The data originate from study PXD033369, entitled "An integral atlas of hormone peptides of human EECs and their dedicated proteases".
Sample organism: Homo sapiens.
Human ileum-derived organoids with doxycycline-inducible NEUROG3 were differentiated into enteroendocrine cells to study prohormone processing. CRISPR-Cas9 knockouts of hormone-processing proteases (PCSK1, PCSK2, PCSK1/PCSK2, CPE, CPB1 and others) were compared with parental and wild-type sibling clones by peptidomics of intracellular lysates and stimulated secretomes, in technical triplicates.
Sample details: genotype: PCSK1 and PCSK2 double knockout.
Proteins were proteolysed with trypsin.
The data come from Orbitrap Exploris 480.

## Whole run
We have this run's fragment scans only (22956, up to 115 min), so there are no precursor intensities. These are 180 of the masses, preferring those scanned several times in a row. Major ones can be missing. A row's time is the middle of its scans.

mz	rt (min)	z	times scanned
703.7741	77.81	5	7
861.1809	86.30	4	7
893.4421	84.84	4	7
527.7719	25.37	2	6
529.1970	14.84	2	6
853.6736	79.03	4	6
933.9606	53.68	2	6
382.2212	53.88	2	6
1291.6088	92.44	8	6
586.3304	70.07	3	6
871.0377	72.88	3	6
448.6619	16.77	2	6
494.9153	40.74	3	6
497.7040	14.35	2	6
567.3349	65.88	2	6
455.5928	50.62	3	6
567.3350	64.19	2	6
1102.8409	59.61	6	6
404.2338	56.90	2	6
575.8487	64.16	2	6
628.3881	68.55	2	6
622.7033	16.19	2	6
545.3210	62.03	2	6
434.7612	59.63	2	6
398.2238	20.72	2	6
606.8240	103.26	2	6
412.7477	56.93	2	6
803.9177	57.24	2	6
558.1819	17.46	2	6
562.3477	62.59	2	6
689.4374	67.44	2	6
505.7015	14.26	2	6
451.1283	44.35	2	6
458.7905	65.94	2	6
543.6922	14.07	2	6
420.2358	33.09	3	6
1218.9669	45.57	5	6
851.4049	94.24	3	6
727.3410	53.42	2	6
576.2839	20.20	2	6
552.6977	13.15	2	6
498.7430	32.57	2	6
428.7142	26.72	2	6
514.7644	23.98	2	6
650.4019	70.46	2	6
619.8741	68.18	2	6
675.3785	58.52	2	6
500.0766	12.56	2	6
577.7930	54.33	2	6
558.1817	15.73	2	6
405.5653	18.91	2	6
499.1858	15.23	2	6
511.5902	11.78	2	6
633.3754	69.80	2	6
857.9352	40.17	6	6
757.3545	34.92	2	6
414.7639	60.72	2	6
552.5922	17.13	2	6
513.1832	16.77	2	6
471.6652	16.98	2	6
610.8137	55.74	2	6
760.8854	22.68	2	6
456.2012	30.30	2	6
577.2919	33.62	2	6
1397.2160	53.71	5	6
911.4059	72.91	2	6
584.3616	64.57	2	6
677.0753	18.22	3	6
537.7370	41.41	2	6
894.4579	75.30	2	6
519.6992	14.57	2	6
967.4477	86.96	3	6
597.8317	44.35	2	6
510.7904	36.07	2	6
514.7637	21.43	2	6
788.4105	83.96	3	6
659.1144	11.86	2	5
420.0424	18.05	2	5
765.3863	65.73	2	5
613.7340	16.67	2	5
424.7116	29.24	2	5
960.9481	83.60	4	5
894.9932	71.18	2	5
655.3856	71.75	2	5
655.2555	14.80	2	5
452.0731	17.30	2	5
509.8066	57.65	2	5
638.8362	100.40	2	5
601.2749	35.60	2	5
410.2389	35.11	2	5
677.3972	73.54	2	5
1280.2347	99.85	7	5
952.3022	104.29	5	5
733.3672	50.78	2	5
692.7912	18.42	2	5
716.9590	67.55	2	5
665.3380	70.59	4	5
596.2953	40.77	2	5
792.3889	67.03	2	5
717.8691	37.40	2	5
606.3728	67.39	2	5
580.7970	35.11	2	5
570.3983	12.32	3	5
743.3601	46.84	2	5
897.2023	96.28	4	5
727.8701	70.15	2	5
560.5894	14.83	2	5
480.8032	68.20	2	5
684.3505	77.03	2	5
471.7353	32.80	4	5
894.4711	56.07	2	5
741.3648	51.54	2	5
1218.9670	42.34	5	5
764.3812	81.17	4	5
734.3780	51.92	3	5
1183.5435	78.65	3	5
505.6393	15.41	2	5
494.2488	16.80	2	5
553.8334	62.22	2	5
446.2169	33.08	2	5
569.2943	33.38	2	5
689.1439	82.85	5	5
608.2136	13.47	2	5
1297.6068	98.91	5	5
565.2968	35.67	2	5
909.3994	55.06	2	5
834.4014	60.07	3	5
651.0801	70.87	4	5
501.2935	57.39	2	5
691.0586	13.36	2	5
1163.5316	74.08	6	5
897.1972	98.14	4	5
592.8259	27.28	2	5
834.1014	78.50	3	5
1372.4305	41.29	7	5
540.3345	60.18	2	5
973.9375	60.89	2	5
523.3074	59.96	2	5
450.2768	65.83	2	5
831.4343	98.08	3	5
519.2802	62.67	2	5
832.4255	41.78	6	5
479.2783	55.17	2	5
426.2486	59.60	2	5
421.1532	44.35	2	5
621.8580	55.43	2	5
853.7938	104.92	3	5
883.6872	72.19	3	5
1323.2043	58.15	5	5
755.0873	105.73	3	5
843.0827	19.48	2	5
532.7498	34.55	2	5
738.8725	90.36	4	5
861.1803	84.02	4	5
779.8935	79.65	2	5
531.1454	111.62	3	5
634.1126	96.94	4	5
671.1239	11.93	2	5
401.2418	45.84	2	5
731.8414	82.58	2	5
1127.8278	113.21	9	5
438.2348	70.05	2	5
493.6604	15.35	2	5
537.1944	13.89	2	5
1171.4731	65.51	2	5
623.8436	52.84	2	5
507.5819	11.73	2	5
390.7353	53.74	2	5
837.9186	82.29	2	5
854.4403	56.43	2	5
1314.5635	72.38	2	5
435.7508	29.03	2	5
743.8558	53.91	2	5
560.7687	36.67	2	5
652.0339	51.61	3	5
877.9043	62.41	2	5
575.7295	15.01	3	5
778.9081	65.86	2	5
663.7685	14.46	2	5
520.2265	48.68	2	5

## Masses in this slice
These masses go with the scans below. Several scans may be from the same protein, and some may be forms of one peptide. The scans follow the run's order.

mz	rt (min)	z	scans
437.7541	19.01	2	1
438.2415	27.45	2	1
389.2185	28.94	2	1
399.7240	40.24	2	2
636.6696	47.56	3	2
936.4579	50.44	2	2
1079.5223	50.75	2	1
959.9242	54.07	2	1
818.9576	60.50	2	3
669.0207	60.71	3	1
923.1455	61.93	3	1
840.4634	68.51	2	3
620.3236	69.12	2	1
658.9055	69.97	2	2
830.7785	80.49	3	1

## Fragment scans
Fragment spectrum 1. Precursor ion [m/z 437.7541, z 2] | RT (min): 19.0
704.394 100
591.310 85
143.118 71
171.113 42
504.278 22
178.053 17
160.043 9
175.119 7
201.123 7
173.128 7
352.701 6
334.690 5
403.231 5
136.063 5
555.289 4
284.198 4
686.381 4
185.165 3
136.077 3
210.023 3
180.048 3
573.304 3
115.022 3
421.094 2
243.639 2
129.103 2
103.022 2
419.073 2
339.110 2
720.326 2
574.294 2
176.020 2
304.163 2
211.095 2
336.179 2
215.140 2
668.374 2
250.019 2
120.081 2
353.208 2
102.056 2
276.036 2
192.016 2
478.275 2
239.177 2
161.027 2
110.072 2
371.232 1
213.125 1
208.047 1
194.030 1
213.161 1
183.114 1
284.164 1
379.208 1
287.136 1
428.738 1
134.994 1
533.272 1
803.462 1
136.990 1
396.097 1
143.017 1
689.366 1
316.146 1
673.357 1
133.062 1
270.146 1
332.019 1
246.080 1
Peaks accounted for: y1 +R = 175.119, y2 +E = 304.163, y3 +V = 403.231, y4 +T = 504.278, y5 +S = 591.310, y6 +I = 704.394, y6(2+) = 352.701, y7 +V = 803.462, b2 +AV = 171.113, b3 +I = 284.198, b4 +S = 371.232, y2-17 = 287.136, y4-18(2+) = 243.639, y5-18 = 573.304, y6-18 = 686.381, a2 = 143.118, internal IS-28 = 173.128, internal IS-18 = 183.114, internal VI-28 = 185.165, internal IS = 201.123, internal VI = 213.161, imm. E = 102.056
Best hit: AVISTVER
Certainty: 0.99
Also possible: none
Protein: Epidermal growth factor receptor kinase substrate 8-like protein 1 (EPS8L1, Q8TE68)

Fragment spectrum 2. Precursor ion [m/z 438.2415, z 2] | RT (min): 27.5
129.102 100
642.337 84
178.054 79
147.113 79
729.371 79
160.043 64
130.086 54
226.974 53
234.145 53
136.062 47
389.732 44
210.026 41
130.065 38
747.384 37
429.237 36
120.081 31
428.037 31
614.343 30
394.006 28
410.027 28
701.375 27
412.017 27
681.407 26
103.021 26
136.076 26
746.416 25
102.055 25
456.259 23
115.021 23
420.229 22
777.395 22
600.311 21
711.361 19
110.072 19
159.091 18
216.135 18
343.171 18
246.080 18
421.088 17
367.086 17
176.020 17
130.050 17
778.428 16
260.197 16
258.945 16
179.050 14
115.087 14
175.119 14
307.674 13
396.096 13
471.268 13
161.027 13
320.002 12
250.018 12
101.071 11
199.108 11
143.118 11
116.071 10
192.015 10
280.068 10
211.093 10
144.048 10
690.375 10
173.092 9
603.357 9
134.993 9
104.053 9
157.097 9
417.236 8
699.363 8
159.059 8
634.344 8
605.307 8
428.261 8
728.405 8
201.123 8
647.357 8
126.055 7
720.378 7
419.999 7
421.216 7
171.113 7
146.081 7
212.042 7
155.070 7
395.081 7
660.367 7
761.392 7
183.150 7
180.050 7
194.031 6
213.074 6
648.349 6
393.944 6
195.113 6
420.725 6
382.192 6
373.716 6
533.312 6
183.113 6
Peaks accounted for: y1 +K = 147.113, y2 +S = 234.145, y3 +W = 420.229, y4 +L = 533.312, y6 +GR = 746.416, y6(2+) = 373.716, b1 +(ac)-S = 130.050, b3 +GR = 343.171, b4 +L = 456.259, b5 +W = 642.337, b6 +S = 729.371, y1-18 = 129.102, y1-17 = 130.086, y2-18 = 216.135, b6-18 = 711.361, a1 = 102.055, a4 = 428.261, a5 = 614.343, a6 = 701.375, precursor-18(2+) = 429.237, imm. W = 159.091
Best hit: (ac)-SGRLWSK
Certainty: 0.98
Also possible: none
Protein: Large ribosomal subunit protein eL33 (RPL35A, P18077)

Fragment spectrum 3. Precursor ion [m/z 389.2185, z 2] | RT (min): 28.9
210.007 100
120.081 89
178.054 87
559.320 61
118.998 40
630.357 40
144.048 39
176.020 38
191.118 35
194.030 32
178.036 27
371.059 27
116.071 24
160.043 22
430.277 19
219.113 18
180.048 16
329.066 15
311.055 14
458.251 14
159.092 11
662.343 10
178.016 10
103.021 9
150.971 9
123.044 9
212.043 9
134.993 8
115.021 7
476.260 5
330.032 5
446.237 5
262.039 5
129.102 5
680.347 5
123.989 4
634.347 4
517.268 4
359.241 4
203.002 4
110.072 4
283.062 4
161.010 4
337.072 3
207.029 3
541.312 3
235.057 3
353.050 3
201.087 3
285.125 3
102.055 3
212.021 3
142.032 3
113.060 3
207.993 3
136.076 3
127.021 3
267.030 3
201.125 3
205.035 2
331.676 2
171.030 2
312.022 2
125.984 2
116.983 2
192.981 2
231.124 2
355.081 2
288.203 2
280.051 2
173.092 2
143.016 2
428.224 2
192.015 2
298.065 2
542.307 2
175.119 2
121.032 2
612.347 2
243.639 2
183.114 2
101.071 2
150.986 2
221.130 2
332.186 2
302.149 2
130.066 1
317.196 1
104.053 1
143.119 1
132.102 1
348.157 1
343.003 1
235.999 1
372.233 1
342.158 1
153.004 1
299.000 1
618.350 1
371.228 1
Peaks accounted for: y1 +L = 132.102, y2 +R = 288.203, y3 +A = 359.241, y4 +A = 430.277, y5 +E = 559.320, y6 +A = 630.357, b2 +FA = 219.113, b3 +E = 348.157, y5-18 = 541.312, y6-18 = 612.347, a2 = 191.118, internal EAAR = 428.224, imm. E = 102.055, imm. F = 120.081
Best hit: FAEAARL
Certainty: 0.99
Also possible: none
Protein: Cathepsin D (CTSD, P07339)

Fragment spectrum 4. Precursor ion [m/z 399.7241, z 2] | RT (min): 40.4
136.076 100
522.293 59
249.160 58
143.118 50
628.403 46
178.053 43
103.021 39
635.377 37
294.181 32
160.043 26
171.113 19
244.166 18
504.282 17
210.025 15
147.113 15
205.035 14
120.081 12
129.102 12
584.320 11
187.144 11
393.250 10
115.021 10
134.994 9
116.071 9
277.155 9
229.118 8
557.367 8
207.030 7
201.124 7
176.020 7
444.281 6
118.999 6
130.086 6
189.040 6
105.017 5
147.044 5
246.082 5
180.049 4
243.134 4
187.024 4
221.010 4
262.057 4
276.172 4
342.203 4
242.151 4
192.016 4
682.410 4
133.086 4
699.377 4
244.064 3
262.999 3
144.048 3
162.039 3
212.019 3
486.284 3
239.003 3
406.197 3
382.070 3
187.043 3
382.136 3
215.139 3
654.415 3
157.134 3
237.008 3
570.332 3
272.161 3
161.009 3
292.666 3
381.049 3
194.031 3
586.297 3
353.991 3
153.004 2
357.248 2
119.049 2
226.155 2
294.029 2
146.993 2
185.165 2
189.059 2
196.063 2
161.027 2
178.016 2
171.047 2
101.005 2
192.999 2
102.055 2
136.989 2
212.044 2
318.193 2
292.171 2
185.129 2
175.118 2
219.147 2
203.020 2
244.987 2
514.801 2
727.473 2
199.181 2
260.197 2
Peaks accounted for: no ion series assigned
Best hit: none found

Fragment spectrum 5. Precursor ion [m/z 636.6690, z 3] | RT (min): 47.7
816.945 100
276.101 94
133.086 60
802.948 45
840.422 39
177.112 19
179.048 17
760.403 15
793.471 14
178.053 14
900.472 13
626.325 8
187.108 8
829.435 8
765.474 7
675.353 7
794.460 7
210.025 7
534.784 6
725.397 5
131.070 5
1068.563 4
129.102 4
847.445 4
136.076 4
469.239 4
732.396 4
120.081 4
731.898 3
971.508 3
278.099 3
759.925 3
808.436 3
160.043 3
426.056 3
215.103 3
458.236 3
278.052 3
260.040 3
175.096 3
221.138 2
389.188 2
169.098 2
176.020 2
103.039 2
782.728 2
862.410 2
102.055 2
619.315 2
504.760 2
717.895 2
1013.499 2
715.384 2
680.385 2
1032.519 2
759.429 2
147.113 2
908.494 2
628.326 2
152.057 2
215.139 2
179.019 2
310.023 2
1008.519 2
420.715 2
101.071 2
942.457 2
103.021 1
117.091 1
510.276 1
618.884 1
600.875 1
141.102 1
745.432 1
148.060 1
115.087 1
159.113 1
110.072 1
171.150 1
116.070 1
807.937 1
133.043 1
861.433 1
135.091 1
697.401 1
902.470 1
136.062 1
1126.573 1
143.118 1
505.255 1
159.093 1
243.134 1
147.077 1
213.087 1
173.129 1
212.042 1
Peaks accounted for: y1 +C(cam) = 179.048, y2 +P = 276.101, y3 +L = 389.188, y7 = 829.435, y8 +A = 900.472, y9 +A = 971.508, y10 +P = 1068.563, y10(2+) = 534.784, y16(2+) = 847.445, b2 +DV = 215.103, b4 +SR = 458.236, b6 +PA = 626.325, b7 +V = 725.397, b8 +D = 840.422, b8(2+) = 420.715, b9(2+) +P = 469.239, b10 +A = 1008.519, b10(2+) = 504.760, b13(2+) +ANR = 675.353, b14(2+) +L = 731.898, b15(2+) +G = 760.403, b16(2+) +L = 816.945, b16-18(2+) = 807.937, b16-17(2+) = 808.436, a2 = 187.108, a7 = 697.401, internal PA-28 = 141.102, internal PA = 169.098, internal DP = 213.087, internal PAANR = 510.276, imm. C(cam) = 133.043, b14(2+) 13C = 732.396
Best hit: DVSRPAVDPAANRLGLPC(cam)
Certainty: 0.99
Also possible: none
Protein: Neuropeptide W (NPW, Q8N729)

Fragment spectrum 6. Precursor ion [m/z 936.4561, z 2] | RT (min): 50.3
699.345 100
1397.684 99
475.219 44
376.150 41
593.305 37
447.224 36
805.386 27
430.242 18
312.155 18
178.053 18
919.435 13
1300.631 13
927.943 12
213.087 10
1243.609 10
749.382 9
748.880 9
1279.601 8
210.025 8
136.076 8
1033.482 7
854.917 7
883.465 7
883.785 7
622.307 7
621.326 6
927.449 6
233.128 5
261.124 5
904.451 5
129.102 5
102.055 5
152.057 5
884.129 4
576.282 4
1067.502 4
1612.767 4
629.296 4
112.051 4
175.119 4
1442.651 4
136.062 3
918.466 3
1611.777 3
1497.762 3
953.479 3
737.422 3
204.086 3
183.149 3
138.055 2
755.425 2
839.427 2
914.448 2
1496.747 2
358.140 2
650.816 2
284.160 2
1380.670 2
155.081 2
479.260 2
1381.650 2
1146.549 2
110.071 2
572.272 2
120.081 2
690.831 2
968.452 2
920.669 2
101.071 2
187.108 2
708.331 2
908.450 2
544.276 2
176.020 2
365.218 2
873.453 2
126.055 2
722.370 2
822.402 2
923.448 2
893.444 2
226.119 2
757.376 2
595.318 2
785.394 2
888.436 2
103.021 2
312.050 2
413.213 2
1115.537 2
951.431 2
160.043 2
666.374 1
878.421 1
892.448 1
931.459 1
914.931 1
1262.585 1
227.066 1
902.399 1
Peaks accounted for: y1 +R = 175.119, y4 +PGT = 430.242, y5 +Y = 593.305, y6 +D = 708.331, y7 +P = 805.386, y8 +N = 919.435, y10 +LN = 1146.549, y11 +P = 1243.609, y11(2+) = 622.307, y12 +G = 1300.631, y12(2+) = 650.816, y13 +P = 1397.684, y13(2+) = 699.345, y14 +V = 1496.747, y14(2+) = 748.880, y15 +D = 1611.777, y16(2+) +P = 854.917, b2 +YP = 261.124, b3 +D = 376.150, b4 +V = 475.219, b5 +P = 572.272, b6 +G = 629.296, b8 +PL = 839.427, b9 +N = 953.479, b12 +NPD = 1279.601, b13 +Y = 1442.651, y4-17 = 413.213, y5-17 = 576.282, y8-17 = 902.399, y13-17(2+) = 690.831, b3-18 = 358.140, a2 = 233.128, a4 = 447.224, a5 = 544.276, precursor-18(2+) = 927.449, precursor-17(2+) = 927.943, internal PG = 155.081, internal PD = 213.087, internal PDV = 312.155, internal PGPL = 365.218, internal PGPLN = 479.260, imm. Y = 136.076, y14(2+) 13C = 749.382, y14 13C = 1497.762, y15 13C = 1612.767
Best hit: YPDVPGPLNNPDYPGTR
Certainty: 0.99
Also possible: none
Protein: Transmembrane channel-like protein 5 (TMC5, Q6UXY8)

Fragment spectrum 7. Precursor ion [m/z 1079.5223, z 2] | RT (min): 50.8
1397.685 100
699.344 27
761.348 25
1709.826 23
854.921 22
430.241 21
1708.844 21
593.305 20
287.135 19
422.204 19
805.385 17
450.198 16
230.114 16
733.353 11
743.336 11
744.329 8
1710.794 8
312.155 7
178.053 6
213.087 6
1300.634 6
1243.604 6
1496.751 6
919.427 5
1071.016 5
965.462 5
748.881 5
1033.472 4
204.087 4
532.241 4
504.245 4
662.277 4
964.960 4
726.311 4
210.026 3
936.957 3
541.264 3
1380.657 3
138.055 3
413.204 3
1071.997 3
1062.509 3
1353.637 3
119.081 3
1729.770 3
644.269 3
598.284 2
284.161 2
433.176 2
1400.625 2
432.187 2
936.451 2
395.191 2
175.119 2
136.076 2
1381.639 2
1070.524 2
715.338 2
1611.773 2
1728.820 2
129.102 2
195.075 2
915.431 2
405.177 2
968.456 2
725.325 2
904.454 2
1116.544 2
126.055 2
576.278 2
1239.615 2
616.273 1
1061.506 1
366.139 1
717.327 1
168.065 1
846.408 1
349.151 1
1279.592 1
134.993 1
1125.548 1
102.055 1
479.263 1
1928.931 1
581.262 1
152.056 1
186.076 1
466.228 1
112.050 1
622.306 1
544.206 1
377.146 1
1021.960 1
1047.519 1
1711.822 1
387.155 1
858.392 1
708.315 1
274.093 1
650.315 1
Against scan 6, the neutral mass is about 286.13 Da heavier. Shared peaks include scan 6's y11(2+), y12, y13, y13(2+), y14, y14(2+), y15 and y16(2+). Moved by the same mass: scan 6's b3 to 662.277 (b6 here), b4 to 761.348 (b7 here), b5 to 858.392 (b8 here), b6 to 915.431 (b9 here), b8 to 1125.548 (b11 here).
Peaks accounted for: y1 +R = 175.119, y4 +PGT = 430.241, y5 +Y = 593.305, y7 +PD = 805.385, y8 +N = 919.427, y9 +N = 1033.472, y11 +PL = 1243.604, y11(2+) = 622.306, y12 +G = 1300.634, y13 +P = 1397.685, y13(2+) = 699.344, y14 +V = 1496.751, y14(2+) = 748.881, y15 +D = 1611.773, y16 +P = 1708.844, y16(2+) = 854.921, y17(2+) +Y = 936.451, y18 +G = 1928.931, y18(2+) = 964.960, b2 +TQ = 230.114, b3 +G = 287.135, b4 +Y = 450.198, b6 +PD = 662.277, b7 +V = 761.348, b8 +P = 858.392, b9 +G = 915.431, b11 +PL = 1125.548, b12 +N = 1239.615, b13 +N = 1353.637, y5-17 = 576.278, y13-17 = 1380.657, y16-17(2+) = 846.408, b2-17 = 213.087, b4-18 = 432.187, b4-17 = 433.176, b6-18 = 644.269, b7-18 = 743.336, b7-17 = 744.329, b16-18 = 1710.794, a4 = 422.204, a7 = 733.353, internal PDV = 312.155, internal QGY = 349.151, internal PDVPG = 466.228, internal PGPLN = 479.263, imm. Y = 136.076, y17(2+) 13C = 936.957, y18(2+) 13C = 965.462
Best hit: TQGYPDVPGPLNNPDYPGTR
Certainty: 0.99
Also possible: none
Protein: Transmembrane channel-like protein 5 (TMC5, Q6UXY8)

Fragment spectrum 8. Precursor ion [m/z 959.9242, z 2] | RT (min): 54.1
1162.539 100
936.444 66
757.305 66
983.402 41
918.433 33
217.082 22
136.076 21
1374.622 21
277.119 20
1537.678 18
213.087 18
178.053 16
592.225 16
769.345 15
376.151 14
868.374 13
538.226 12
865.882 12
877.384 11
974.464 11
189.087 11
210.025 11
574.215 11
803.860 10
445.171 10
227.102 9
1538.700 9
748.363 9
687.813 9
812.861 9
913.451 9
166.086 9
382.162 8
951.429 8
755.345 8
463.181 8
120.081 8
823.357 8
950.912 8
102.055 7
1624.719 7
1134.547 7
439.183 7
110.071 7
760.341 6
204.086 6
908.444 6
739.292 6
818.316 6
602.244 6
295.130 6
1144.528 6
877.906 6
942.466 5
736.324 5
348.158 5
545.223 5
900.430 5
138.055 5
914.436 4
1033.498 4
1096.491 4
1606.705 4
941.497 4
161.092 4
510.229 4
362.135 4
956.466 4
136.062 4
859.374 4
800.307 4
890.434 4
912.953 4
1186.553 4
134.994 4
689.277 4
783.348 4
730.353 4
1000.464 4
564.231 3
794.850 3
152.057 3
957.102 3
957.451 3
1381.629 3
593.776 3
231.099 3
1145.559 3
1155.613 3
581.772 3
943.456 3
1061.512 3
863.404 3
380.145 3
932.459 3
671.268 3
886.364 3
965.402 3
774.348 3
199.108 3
Peaks accounted for: y1 +F = 166.086, y2 +E = 295.130, y3 +S = 382.162, y4 +Y = 545.223, y6 +PD = 757.305, y8 +PE = 983.402, y9 +L = 1096.491, y12 +PTS = 1381.629, y15(2+) +PDH = 865.882, b2 +TS = 189.087, b5 +PDH = 538.226, b7 +PT = 736.324, b8 +S = 823.357, b9 +L = 936.444, b10 +P = 1033.498, b11 +E = 1162.539, b11(2+) = 581.772, b13 +PD = 1374.622, b13(2+) = 687.813, b14 +Y = 1537.678, b14(2+) = 769.345, b15 +S = 1624.719, b15(2+) = 812.861, b16(2+) +E = 877.384, y2-18 = 277.119, y6-18 = 739.292, b9-18 = 918.433, b11-18 = 1144.528, b14-18(2+) = 760.341, b15-18 = 1606.705, b15-18(2+) = 803.860, b16-18(2+) = 868.374, a2 = 161.092, a5 = 510.229, a9 = 908.444, a11 = 1134.547, precursor-18(2+) = 950.912, internal PT = 199.108, internal PD = 213.087, internal SE = 217.082, internal PE = 227.102, internal YSE-18 = 362.135, internal PDY = 376.151, internal YSE = 380.145, internal PEPD = 439.183, internal PDYS = 463.181, internal PDYSE = 592.225, internal PEPDY = 602.244, internal PEPDYS = 689.277, imm. E = 102.055, imm. H = 110.071, imm. F = 120.081, imm. Y = 136.076
Best hit: TSPDHPTSLPEPDYSEF
Certainty: 0.99
Also possible: none
Protein: Transmembrane channel-like protein 5 (TMC5, Q6UXY8)

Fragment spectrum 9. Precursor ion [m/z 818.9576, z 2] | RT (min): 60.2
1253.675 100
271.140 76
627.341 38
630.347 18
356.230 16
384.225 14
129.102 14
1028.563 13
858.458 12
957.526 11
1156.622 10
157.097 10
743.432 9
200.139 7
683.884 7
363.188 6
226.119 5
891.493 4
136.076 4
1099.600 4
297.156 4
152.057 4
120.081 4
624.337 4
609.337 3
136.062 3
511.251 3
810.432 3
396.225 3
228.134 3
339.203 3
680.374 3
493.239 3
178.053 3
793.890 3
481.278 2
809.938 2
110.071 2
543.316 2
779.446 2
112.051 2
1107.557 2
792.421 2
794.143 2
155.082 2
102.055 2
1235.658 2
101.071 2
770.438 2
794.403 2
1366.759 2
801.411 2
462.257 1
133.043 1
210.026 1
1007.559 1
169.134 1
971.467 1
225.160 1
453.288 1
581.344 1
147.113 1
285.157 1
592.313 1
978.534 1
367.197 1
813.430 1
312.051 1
Peaks accounted for: y1 +K = 147.113, y3 +SE = 363.188, y4 +V = 462.257, y6 +PA = 630.347, y7 +L = 743.432, y8 +D = 858.458, y9 +V = 957.526, y10 +A = 1028.563, y11 +A = 1099.600, y12 +G = 1156.622, y13 +P = 1253.675, y13(2+) = 627.341, y14 +L = 1366.759, y14(2+) = 683.884, b2 +GV = 157.097, b3 +N = 271.140, b4 +L = 384.225, b5 +P = 481.278, b7 +GA = 609.337, b8 +A = 680.374, b9 +V = 779.446, b11 +DL = 1007.559, y13-18 = 1235.658, b4-17 = 367.197, b7-17 = 592.313, a2 = 129.102, a4 = 356.230, a7 = 581.344, precursor-18(2+) = 809.938, precursor-17(2+) = 810.432, internal PG = 155.082, internal NL-28 = 200.139, internal PGA = 226.119, internal NL = 228.134, internal PGAA = 297.156, internal LPGA = 339.203, internal PGAAV = 396.225, internal PGAAVD = 511.251, imm. E = 102.055
Best hit: GVNLPGAAVDLPAVSEK
Certainty: 0.99
Also possible: none
Protein: Pyruvate kinase PKM (PKM, P14618)

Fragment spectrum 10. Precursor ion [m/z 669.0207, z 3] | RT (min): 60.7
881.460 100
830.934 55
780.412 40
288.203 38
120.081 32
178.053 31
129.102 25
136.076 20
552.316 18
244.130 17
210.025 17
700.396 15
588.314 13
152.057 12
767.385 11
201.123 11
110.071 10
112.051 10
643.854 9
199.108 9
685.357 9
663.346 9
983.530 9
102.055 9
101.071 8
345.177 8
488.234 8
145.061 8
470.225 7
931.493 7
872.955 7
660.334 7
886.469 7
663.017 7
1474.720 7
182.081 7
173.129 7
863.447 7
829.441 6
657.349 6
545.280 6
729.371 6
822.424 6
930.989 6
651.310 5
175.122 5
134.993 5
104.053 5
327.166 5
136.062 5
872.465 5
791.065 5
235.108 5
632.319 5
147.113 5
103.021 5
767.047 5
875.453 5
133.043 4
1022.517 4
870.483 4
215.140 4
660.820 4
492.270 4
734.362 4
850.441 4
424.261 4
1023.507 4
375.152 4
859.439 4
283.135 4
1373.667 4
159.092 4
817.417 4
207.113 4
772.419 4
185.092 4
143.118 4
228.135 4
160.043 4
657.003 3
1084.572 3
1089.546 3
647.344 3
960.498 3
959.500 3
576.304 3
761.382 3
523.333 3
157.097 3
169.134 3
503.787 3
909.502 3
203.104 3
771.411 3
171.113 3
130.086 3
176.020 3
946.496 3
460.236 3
Peaks accounted for: y1 +R = 175.122, y2 +L = 288.203, y5 +NAD = 588.314, y8 +GQL = 886.469, y9 +P = 983.530, y9(2+) = 492.270, y11(2+) +RF = 643.854, y12(2+) +L = 700.396, y13(2+) +C(cam) = 780.412, y14(2+) +T = 830.934, y15(2+) +T = 881.460, y16(2+) +V = 930.989, y17(2+) +G = 959.500, b2 +SG = 145.061, b3 +V = 244.130, b4 +T = 345.177, b8 = 875.453, b9 +F = 1022.517, y13-18(2+) = 771.411, y14-17(2+) = 822.424, y15-18(2+) = 872.465, y15-17(2+) = 872.955, b4-18 = 327.166, precursor-18(3+) = 663.017, precursor-17(3+) = 663.346, internal GV-28 = 129.102, internal GV = 157.097, internal VT-28 = 173.129, internal TT-18 = 185.092, internal VT = 201.123, internal TT = 203.104, internal LN = 228.135, imm. Q = 101.071, imm. F = 120.081, imm. C(cam) = 133.043, y16(2+) 13C = 931.493
Best hit: SGVTTC(cam)LRFPGQLNADLR
Certainty: 0.99
Also possible: none
Protein: Tubulin beta chain (TUBB, P07437) (or a close relative)

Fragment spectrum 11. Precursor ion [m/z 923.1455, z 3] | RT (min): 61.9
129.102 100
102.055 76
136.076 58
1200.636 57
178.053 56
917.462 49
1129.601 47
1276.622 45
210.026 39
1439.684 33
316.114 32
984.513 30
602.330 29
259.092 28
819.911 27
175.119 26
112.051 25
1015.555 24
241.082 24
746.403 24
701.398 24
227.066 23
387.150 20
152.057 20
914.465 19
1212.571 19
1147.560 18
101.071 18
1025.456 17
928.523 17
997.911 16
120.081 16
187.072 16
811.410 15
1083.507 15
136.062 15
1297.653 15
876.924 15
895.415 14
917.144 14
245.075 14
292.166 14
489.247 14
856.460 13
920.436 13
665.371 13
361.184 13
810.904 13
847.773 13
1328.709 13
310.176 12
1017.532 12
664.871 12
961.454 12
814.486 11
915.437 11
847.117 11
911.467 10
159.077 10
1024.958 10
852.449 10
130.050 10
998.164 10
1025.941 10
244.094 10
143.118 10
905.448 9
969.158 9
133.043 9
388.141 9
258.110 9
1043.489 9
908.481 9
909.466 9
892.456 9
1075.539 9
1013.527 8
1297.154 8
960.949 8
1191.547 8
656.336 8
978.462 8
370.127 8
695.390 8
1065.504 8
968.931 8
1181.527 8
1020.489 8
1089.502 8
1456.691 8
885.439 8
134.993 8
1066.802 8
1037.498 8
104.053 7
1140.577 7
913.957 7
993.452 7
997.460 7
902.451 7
Peaks accounted for: y1 +R = 175.119, y3 +AD = 361.184, y4 +Q = 489.247, y5 +L = 602.330, y6 +V = 701.398, y7 +L = 814.486, y8 +N = 928.523, y9 +S = 1015.555, y10 +N = 1129.601, y11 +A = 1200.636, y12(2+) +K = 664.871, y13(2+) +Y = 746.403, y15(2+) +YE = 892.456, y22(3+) = 847.117, b6 = 656.336, b8 +SL = 856.460, b9 +Q = 984.513, b11 +YE = 1276.622, b12 +Y = 1439.684, b14(2+) +KA = 819.911, b23(2+) = 1297.154, b14-18(2+) = 810.904, precursor-18(3+) = 917.144, precursor-17(3+) = 917.462, imm. Q = 101.071, imm. E = 102.055, imm. Y = 136.076, y12(2+) 13C = 665.371, b14-18(2+) 13C = 811.410, b23(2+) 13C = 1297.653
Best hit: (ac)-ADVTARSLQYEYKANSNLVLQADR
Certainty: 0.99
Also possible: none
Protein: U5 small nuclear ribonucleoprotein 200 kDa helicase (SNRNP200, O75643)

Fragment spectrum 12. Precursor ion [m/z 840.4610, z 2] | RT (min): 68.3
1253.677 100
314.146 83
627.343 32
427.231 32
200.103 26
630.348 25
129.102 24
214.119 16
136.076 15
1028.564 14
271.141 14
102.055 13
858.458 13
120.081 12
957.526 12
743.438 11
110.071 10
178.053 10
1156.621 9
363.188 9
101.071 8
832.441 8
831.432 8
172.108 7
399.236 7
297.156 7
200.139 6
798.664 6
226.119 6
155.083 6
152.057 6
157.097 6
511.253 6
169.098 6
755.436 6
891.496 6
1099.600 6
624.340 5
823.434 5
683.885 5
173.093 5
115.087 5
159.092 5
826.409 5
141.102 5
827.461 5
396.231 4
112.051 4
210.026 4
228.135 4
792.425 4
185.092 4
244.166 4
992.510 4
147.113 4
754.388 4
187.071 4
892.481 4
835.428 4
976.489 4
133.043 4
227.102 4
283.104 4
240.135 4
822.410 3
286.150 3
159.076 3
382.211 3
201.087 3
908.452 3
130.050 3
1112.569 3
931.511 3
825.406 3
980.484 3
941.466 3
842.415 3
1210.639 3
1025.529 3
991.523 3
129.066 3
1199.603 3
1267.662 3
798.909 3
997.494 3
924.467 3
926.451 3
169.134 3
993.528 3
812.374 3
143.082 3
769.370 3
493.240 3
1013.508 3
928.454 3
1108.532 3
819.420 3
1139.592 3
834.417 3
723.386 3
Compared with scan 9, the neutral mass is about 43.01 Da heavier. Recurring here: scan 9's y8, y9, y10, y11, y12, y13, y13(2+) and y14(2+). Moved by the same mass: that scan's b2 to 200.103, b3 to 314.146, b4 to 427.231, b8 to 723.386.
Peaks accounted for: y1 +K = 147.113, y3 +SE = 363.188, y6 +PAV = 630.348, y7 +L = 743.438, y8 +D = 858.458, y9 +V = 957.526, y10 +A = 1028.564, y11 +A = 1099.600, y12 +G = 1156.621, y13 +P = 1253.677, y13(2+) = 627.343, y14(2+) +L = 683.885, b2 +(carb)-GV = 200.103, b3 +N = 314.146, b4 +L = 427.231, b8 = 723.386, y1-18 = 129.102, y12-17 = 1139.592, a2 = 172.108, a3 = 286.150, a4 = 399.236, internal GA-28 = 101.071, internal AA-28 = 115.087, internal GA = 129.066, internal PA-28 = 141.102, internal AA = 143.082, internal PG = 155.083, internal PA = 169.098, internal NL-28 = 200.139, internal VN = 214.119, internal PGA = 226.119, internal NL = 228.135, internal PGAA = 297.156, internal NLPG = 382.211, internal PGAAVD = 511.253, imm. E = 102.055
Best hit: (carb)-GVNLPGAAVDLPAVSEK
Certainty: 0.90
Also possible: none
Protein: Pyruvate kinase PKM (PKM, P14618)

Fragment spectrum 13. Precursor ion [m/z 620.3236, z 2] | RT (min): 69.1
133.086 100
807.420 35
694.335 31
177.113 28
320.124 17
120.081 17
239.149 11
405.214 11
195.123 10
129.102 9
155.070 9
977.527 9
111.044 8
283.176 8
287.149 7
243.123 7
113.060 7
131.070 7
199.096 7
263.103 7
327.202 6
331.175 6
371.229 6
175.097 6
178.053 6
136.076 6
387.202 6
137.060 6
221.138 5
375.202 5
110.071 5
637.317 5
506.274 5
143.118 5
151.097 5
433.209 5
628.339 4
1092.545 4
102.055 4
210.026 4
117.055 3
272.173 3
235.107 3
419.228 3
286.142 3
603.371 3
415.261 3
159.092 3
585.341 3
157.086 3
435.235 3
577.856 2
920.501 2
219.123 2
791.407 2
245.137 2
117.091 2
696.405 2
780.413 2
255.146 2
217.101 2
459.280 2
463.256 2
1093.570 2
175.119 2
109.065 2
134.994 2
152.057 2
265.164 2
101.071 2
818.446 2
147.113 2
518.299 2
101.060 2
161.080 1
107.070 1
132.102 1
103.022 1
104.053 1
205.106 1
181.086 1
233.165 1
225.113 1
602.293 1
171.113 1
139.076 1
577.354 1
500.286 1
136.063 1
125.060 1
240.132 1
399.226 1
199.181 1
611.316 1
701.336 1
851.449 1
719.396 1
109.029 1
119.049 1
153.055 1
Peaks accounted for: y1 +R = 175.119, y2 +P = 272.173, y3 +Y = 435.235, y4 +A = 506.274, y5 +M = 637.317, y6 +G = 694.335, y7 +L = 807.420, y8 +I = 920.501, y9 +G = 977.527, y10 +D = 1092.545, b2 +FD = 263.103, b3 +G = 320.124, b4 +I = 433.209, y2-17 = 255.146, a2 = 235.107, a4 = 405.214, internal DGI = 286.142, internal DGIL = 399.226, imm. M = 104.053, imm. F = 120.081, imm. Y = 136.076
Best hit: FDGILGMAYPR
Certainty: 0.99
Also possible: none
Protein: Cathepsin D (CTSD, P07339)

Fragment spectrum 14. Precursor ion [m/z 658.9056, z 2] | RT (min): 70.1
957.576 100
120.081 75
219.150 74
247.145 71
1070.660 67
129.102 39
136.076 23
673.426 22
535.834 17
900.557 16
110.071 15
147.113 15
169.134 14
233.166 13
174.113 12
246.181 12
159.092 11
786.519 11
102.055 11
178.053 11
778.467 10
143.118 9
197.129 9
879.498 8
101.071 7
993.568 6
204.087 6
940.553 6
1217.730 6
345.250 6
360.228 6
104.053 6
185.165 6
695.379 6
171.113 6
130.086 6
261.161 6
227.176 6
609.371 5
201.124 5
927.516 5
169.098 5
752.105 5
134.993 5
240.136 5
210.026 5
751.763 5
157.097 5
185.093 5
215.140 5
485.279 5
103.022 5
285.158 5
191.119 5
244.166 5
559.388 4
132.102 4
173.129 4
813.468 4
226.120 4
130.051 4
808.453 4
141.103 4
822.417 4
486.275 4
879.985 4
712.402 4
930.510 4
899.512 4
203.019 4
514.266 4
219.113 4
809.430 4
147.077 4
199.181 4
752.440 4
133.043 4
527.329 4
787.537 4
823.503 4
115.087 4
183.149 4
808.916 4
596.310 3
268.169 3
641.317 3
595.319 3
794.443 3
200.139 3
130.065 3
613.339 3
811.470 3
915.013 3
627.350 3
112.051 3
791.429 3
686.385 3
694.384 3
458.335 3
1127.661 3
Peaks accounted for: y1 +K = 147.113, y2 +V = 246.181, y3 +V = 345.250, y4 +L = 458.335, y5 +T = 559.388, y6 +N = 673.426, y8 +NL = 900.557, y9 +G = 957.576, y10 +I = 1070.660, y10(2+) = 535.834, y11 +F = 1217.730, y11(2+) = 609.371, b2 +VF = 247.145, b3 +I = 360.228, y1-18 = 129.102, y1-17 = 130.086, y9-17 = 940.553, b5-17 = 514.266, b6-17 = 627.350, a2 = 219.150, internal IG-28 = 143.118, internal IG = 171.113, internal TL-18 = 197.129, internal TL = 215.140, internal FI-28 = 233.166, internal FI = 261.161, internal IGN = 285.158, imm. F = 120.081
Best hit: VFIGNLNTLVVK
Certainty: 0.99
Also possible: none
Protein: Heterogeneous nuclear ribonucleoproteins C1/C2 (HNRNPC, P07910) (or a close relative)

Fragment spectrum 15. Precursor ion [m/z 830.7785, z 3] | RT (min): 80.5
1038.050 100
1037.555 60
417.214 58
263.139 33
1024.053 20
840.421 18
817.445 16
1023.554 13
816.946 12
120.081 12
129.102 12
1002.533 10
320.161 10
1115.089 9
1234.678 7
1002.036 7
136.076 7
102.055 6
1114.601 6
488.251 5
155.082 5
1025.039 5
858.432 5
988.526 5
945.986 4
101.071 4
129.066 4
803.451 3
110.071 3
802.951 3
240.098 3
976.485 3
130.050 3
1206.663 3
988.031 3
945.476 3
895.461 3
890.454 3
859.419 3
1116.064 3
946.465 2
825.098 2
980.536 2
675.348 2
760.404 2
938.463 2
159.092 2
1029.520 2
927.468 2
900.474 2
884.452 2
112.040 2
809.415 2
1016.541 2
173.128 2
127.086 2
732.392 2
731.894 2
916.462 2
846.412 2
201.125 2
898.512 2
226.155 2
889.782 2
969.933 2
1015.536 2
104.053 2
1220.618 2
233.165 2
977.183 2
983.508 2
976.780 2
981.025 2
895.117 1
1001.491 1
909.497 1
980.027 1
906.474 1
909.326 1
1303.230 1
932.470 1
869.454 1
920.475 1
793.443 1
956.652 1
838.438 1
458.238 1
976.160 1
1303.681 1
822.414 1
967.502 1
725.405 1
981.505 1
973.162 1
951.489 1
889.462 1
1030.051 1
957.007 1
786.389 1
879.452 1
Against scan 5, the neutral mass is about 582.33 Da heavier. The peaks in common include scan 5's b4, b8, b13(2+), b14(2+), b15(2+) and b16(2+).
Peaks accounted for: y2 +PF = 263.139, y3 +G = 320.161, y4 +P = 417.214, y5 +A = 488.251, b4 = 458.238, b8 = 840.421, b13(2+) = 675.348, b14(2+) +L = 731.894, b15(2+) +G = 760.404, b16(2+) +L = 816.946, b18(2+) +PC(cam) = 945.476, b19(2+) +L = 1002.036, b20(2+) +A = 1037.555, b8-18 = 822.414, precursor-17(3+) = 825.098, internal PG-28 = 127.086, internal PG = 155.082, imm. F = 120.081, b14(2+) 13C = 732.392, b16(2+) 13C = 817.445, b18(2+) 13C = 945.986, b19(2+) 13C = 1002.533, b20(2+) 13C = 1038.050
Best hit: DVSRPAVDPAANRLGLPC(cam)LAPGPF
Certainty: 0.99
Also possible: none
Protein: Neuropeptide W (NPW, Q8N729)

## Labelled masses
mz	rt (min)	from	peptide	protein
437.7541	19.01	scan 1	AVISTVER	EPS8L1
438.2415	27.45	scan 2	(ac)-SGRLWSK	RPL35A
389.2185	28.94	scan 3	FAEAARL	CTSD
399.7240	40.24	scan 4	no label	-
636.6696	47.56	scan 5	DVSRPAVDPAANRLGLPC(cam)	NPW
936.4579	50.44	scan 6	YPDVPGPLNNPDYPGTR	TMC5
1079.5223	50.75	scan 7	TQGYPDVPGPLNNPDYPGTR	TMC5
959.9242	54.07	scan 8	TSPDHPTSLPEPDYSEF	TMC5
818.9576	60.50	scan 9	GVNLPGAAVDLPAVSEK	PKM
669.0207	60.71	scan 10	SGVTTC(cam)LRFPGQLNADLR	TUBB (or a close relative)
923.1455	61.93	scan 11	(ac)-ADVTARSLQYEYKANSNLVLQADR	SNRNP200
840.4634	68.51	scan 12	(carb)-GVNLPGAAVDLPAVSEK	PKM
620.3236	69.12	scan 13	FDGILGMAYPR	CTSD
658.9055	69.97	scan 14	VFIGNLNTLVVK	HNRNPC (or a close relative)
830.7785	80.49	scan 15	DVSRPAVDPAANRLGLPC(cam)LAPGPF	NPW

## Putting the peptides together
- Scans 3 and 13: 2 peptides of Cathepsin D (CTSD, P07339). These scans cover residues 195-205 and 406-412 of its 412 residues.
- Scans 5 and 15: 2 peptides of Neuropeptide W (NPW, Q8N729). These scans cover residues 142-165 of its 165 residues.
- Scans 6, 7 and 8: 3 peptides of Transmembrane channel-like protein 5 (TMC5, Q6UXY8). These scans cover residues 32-51 and 97-113 of its 1006 residues.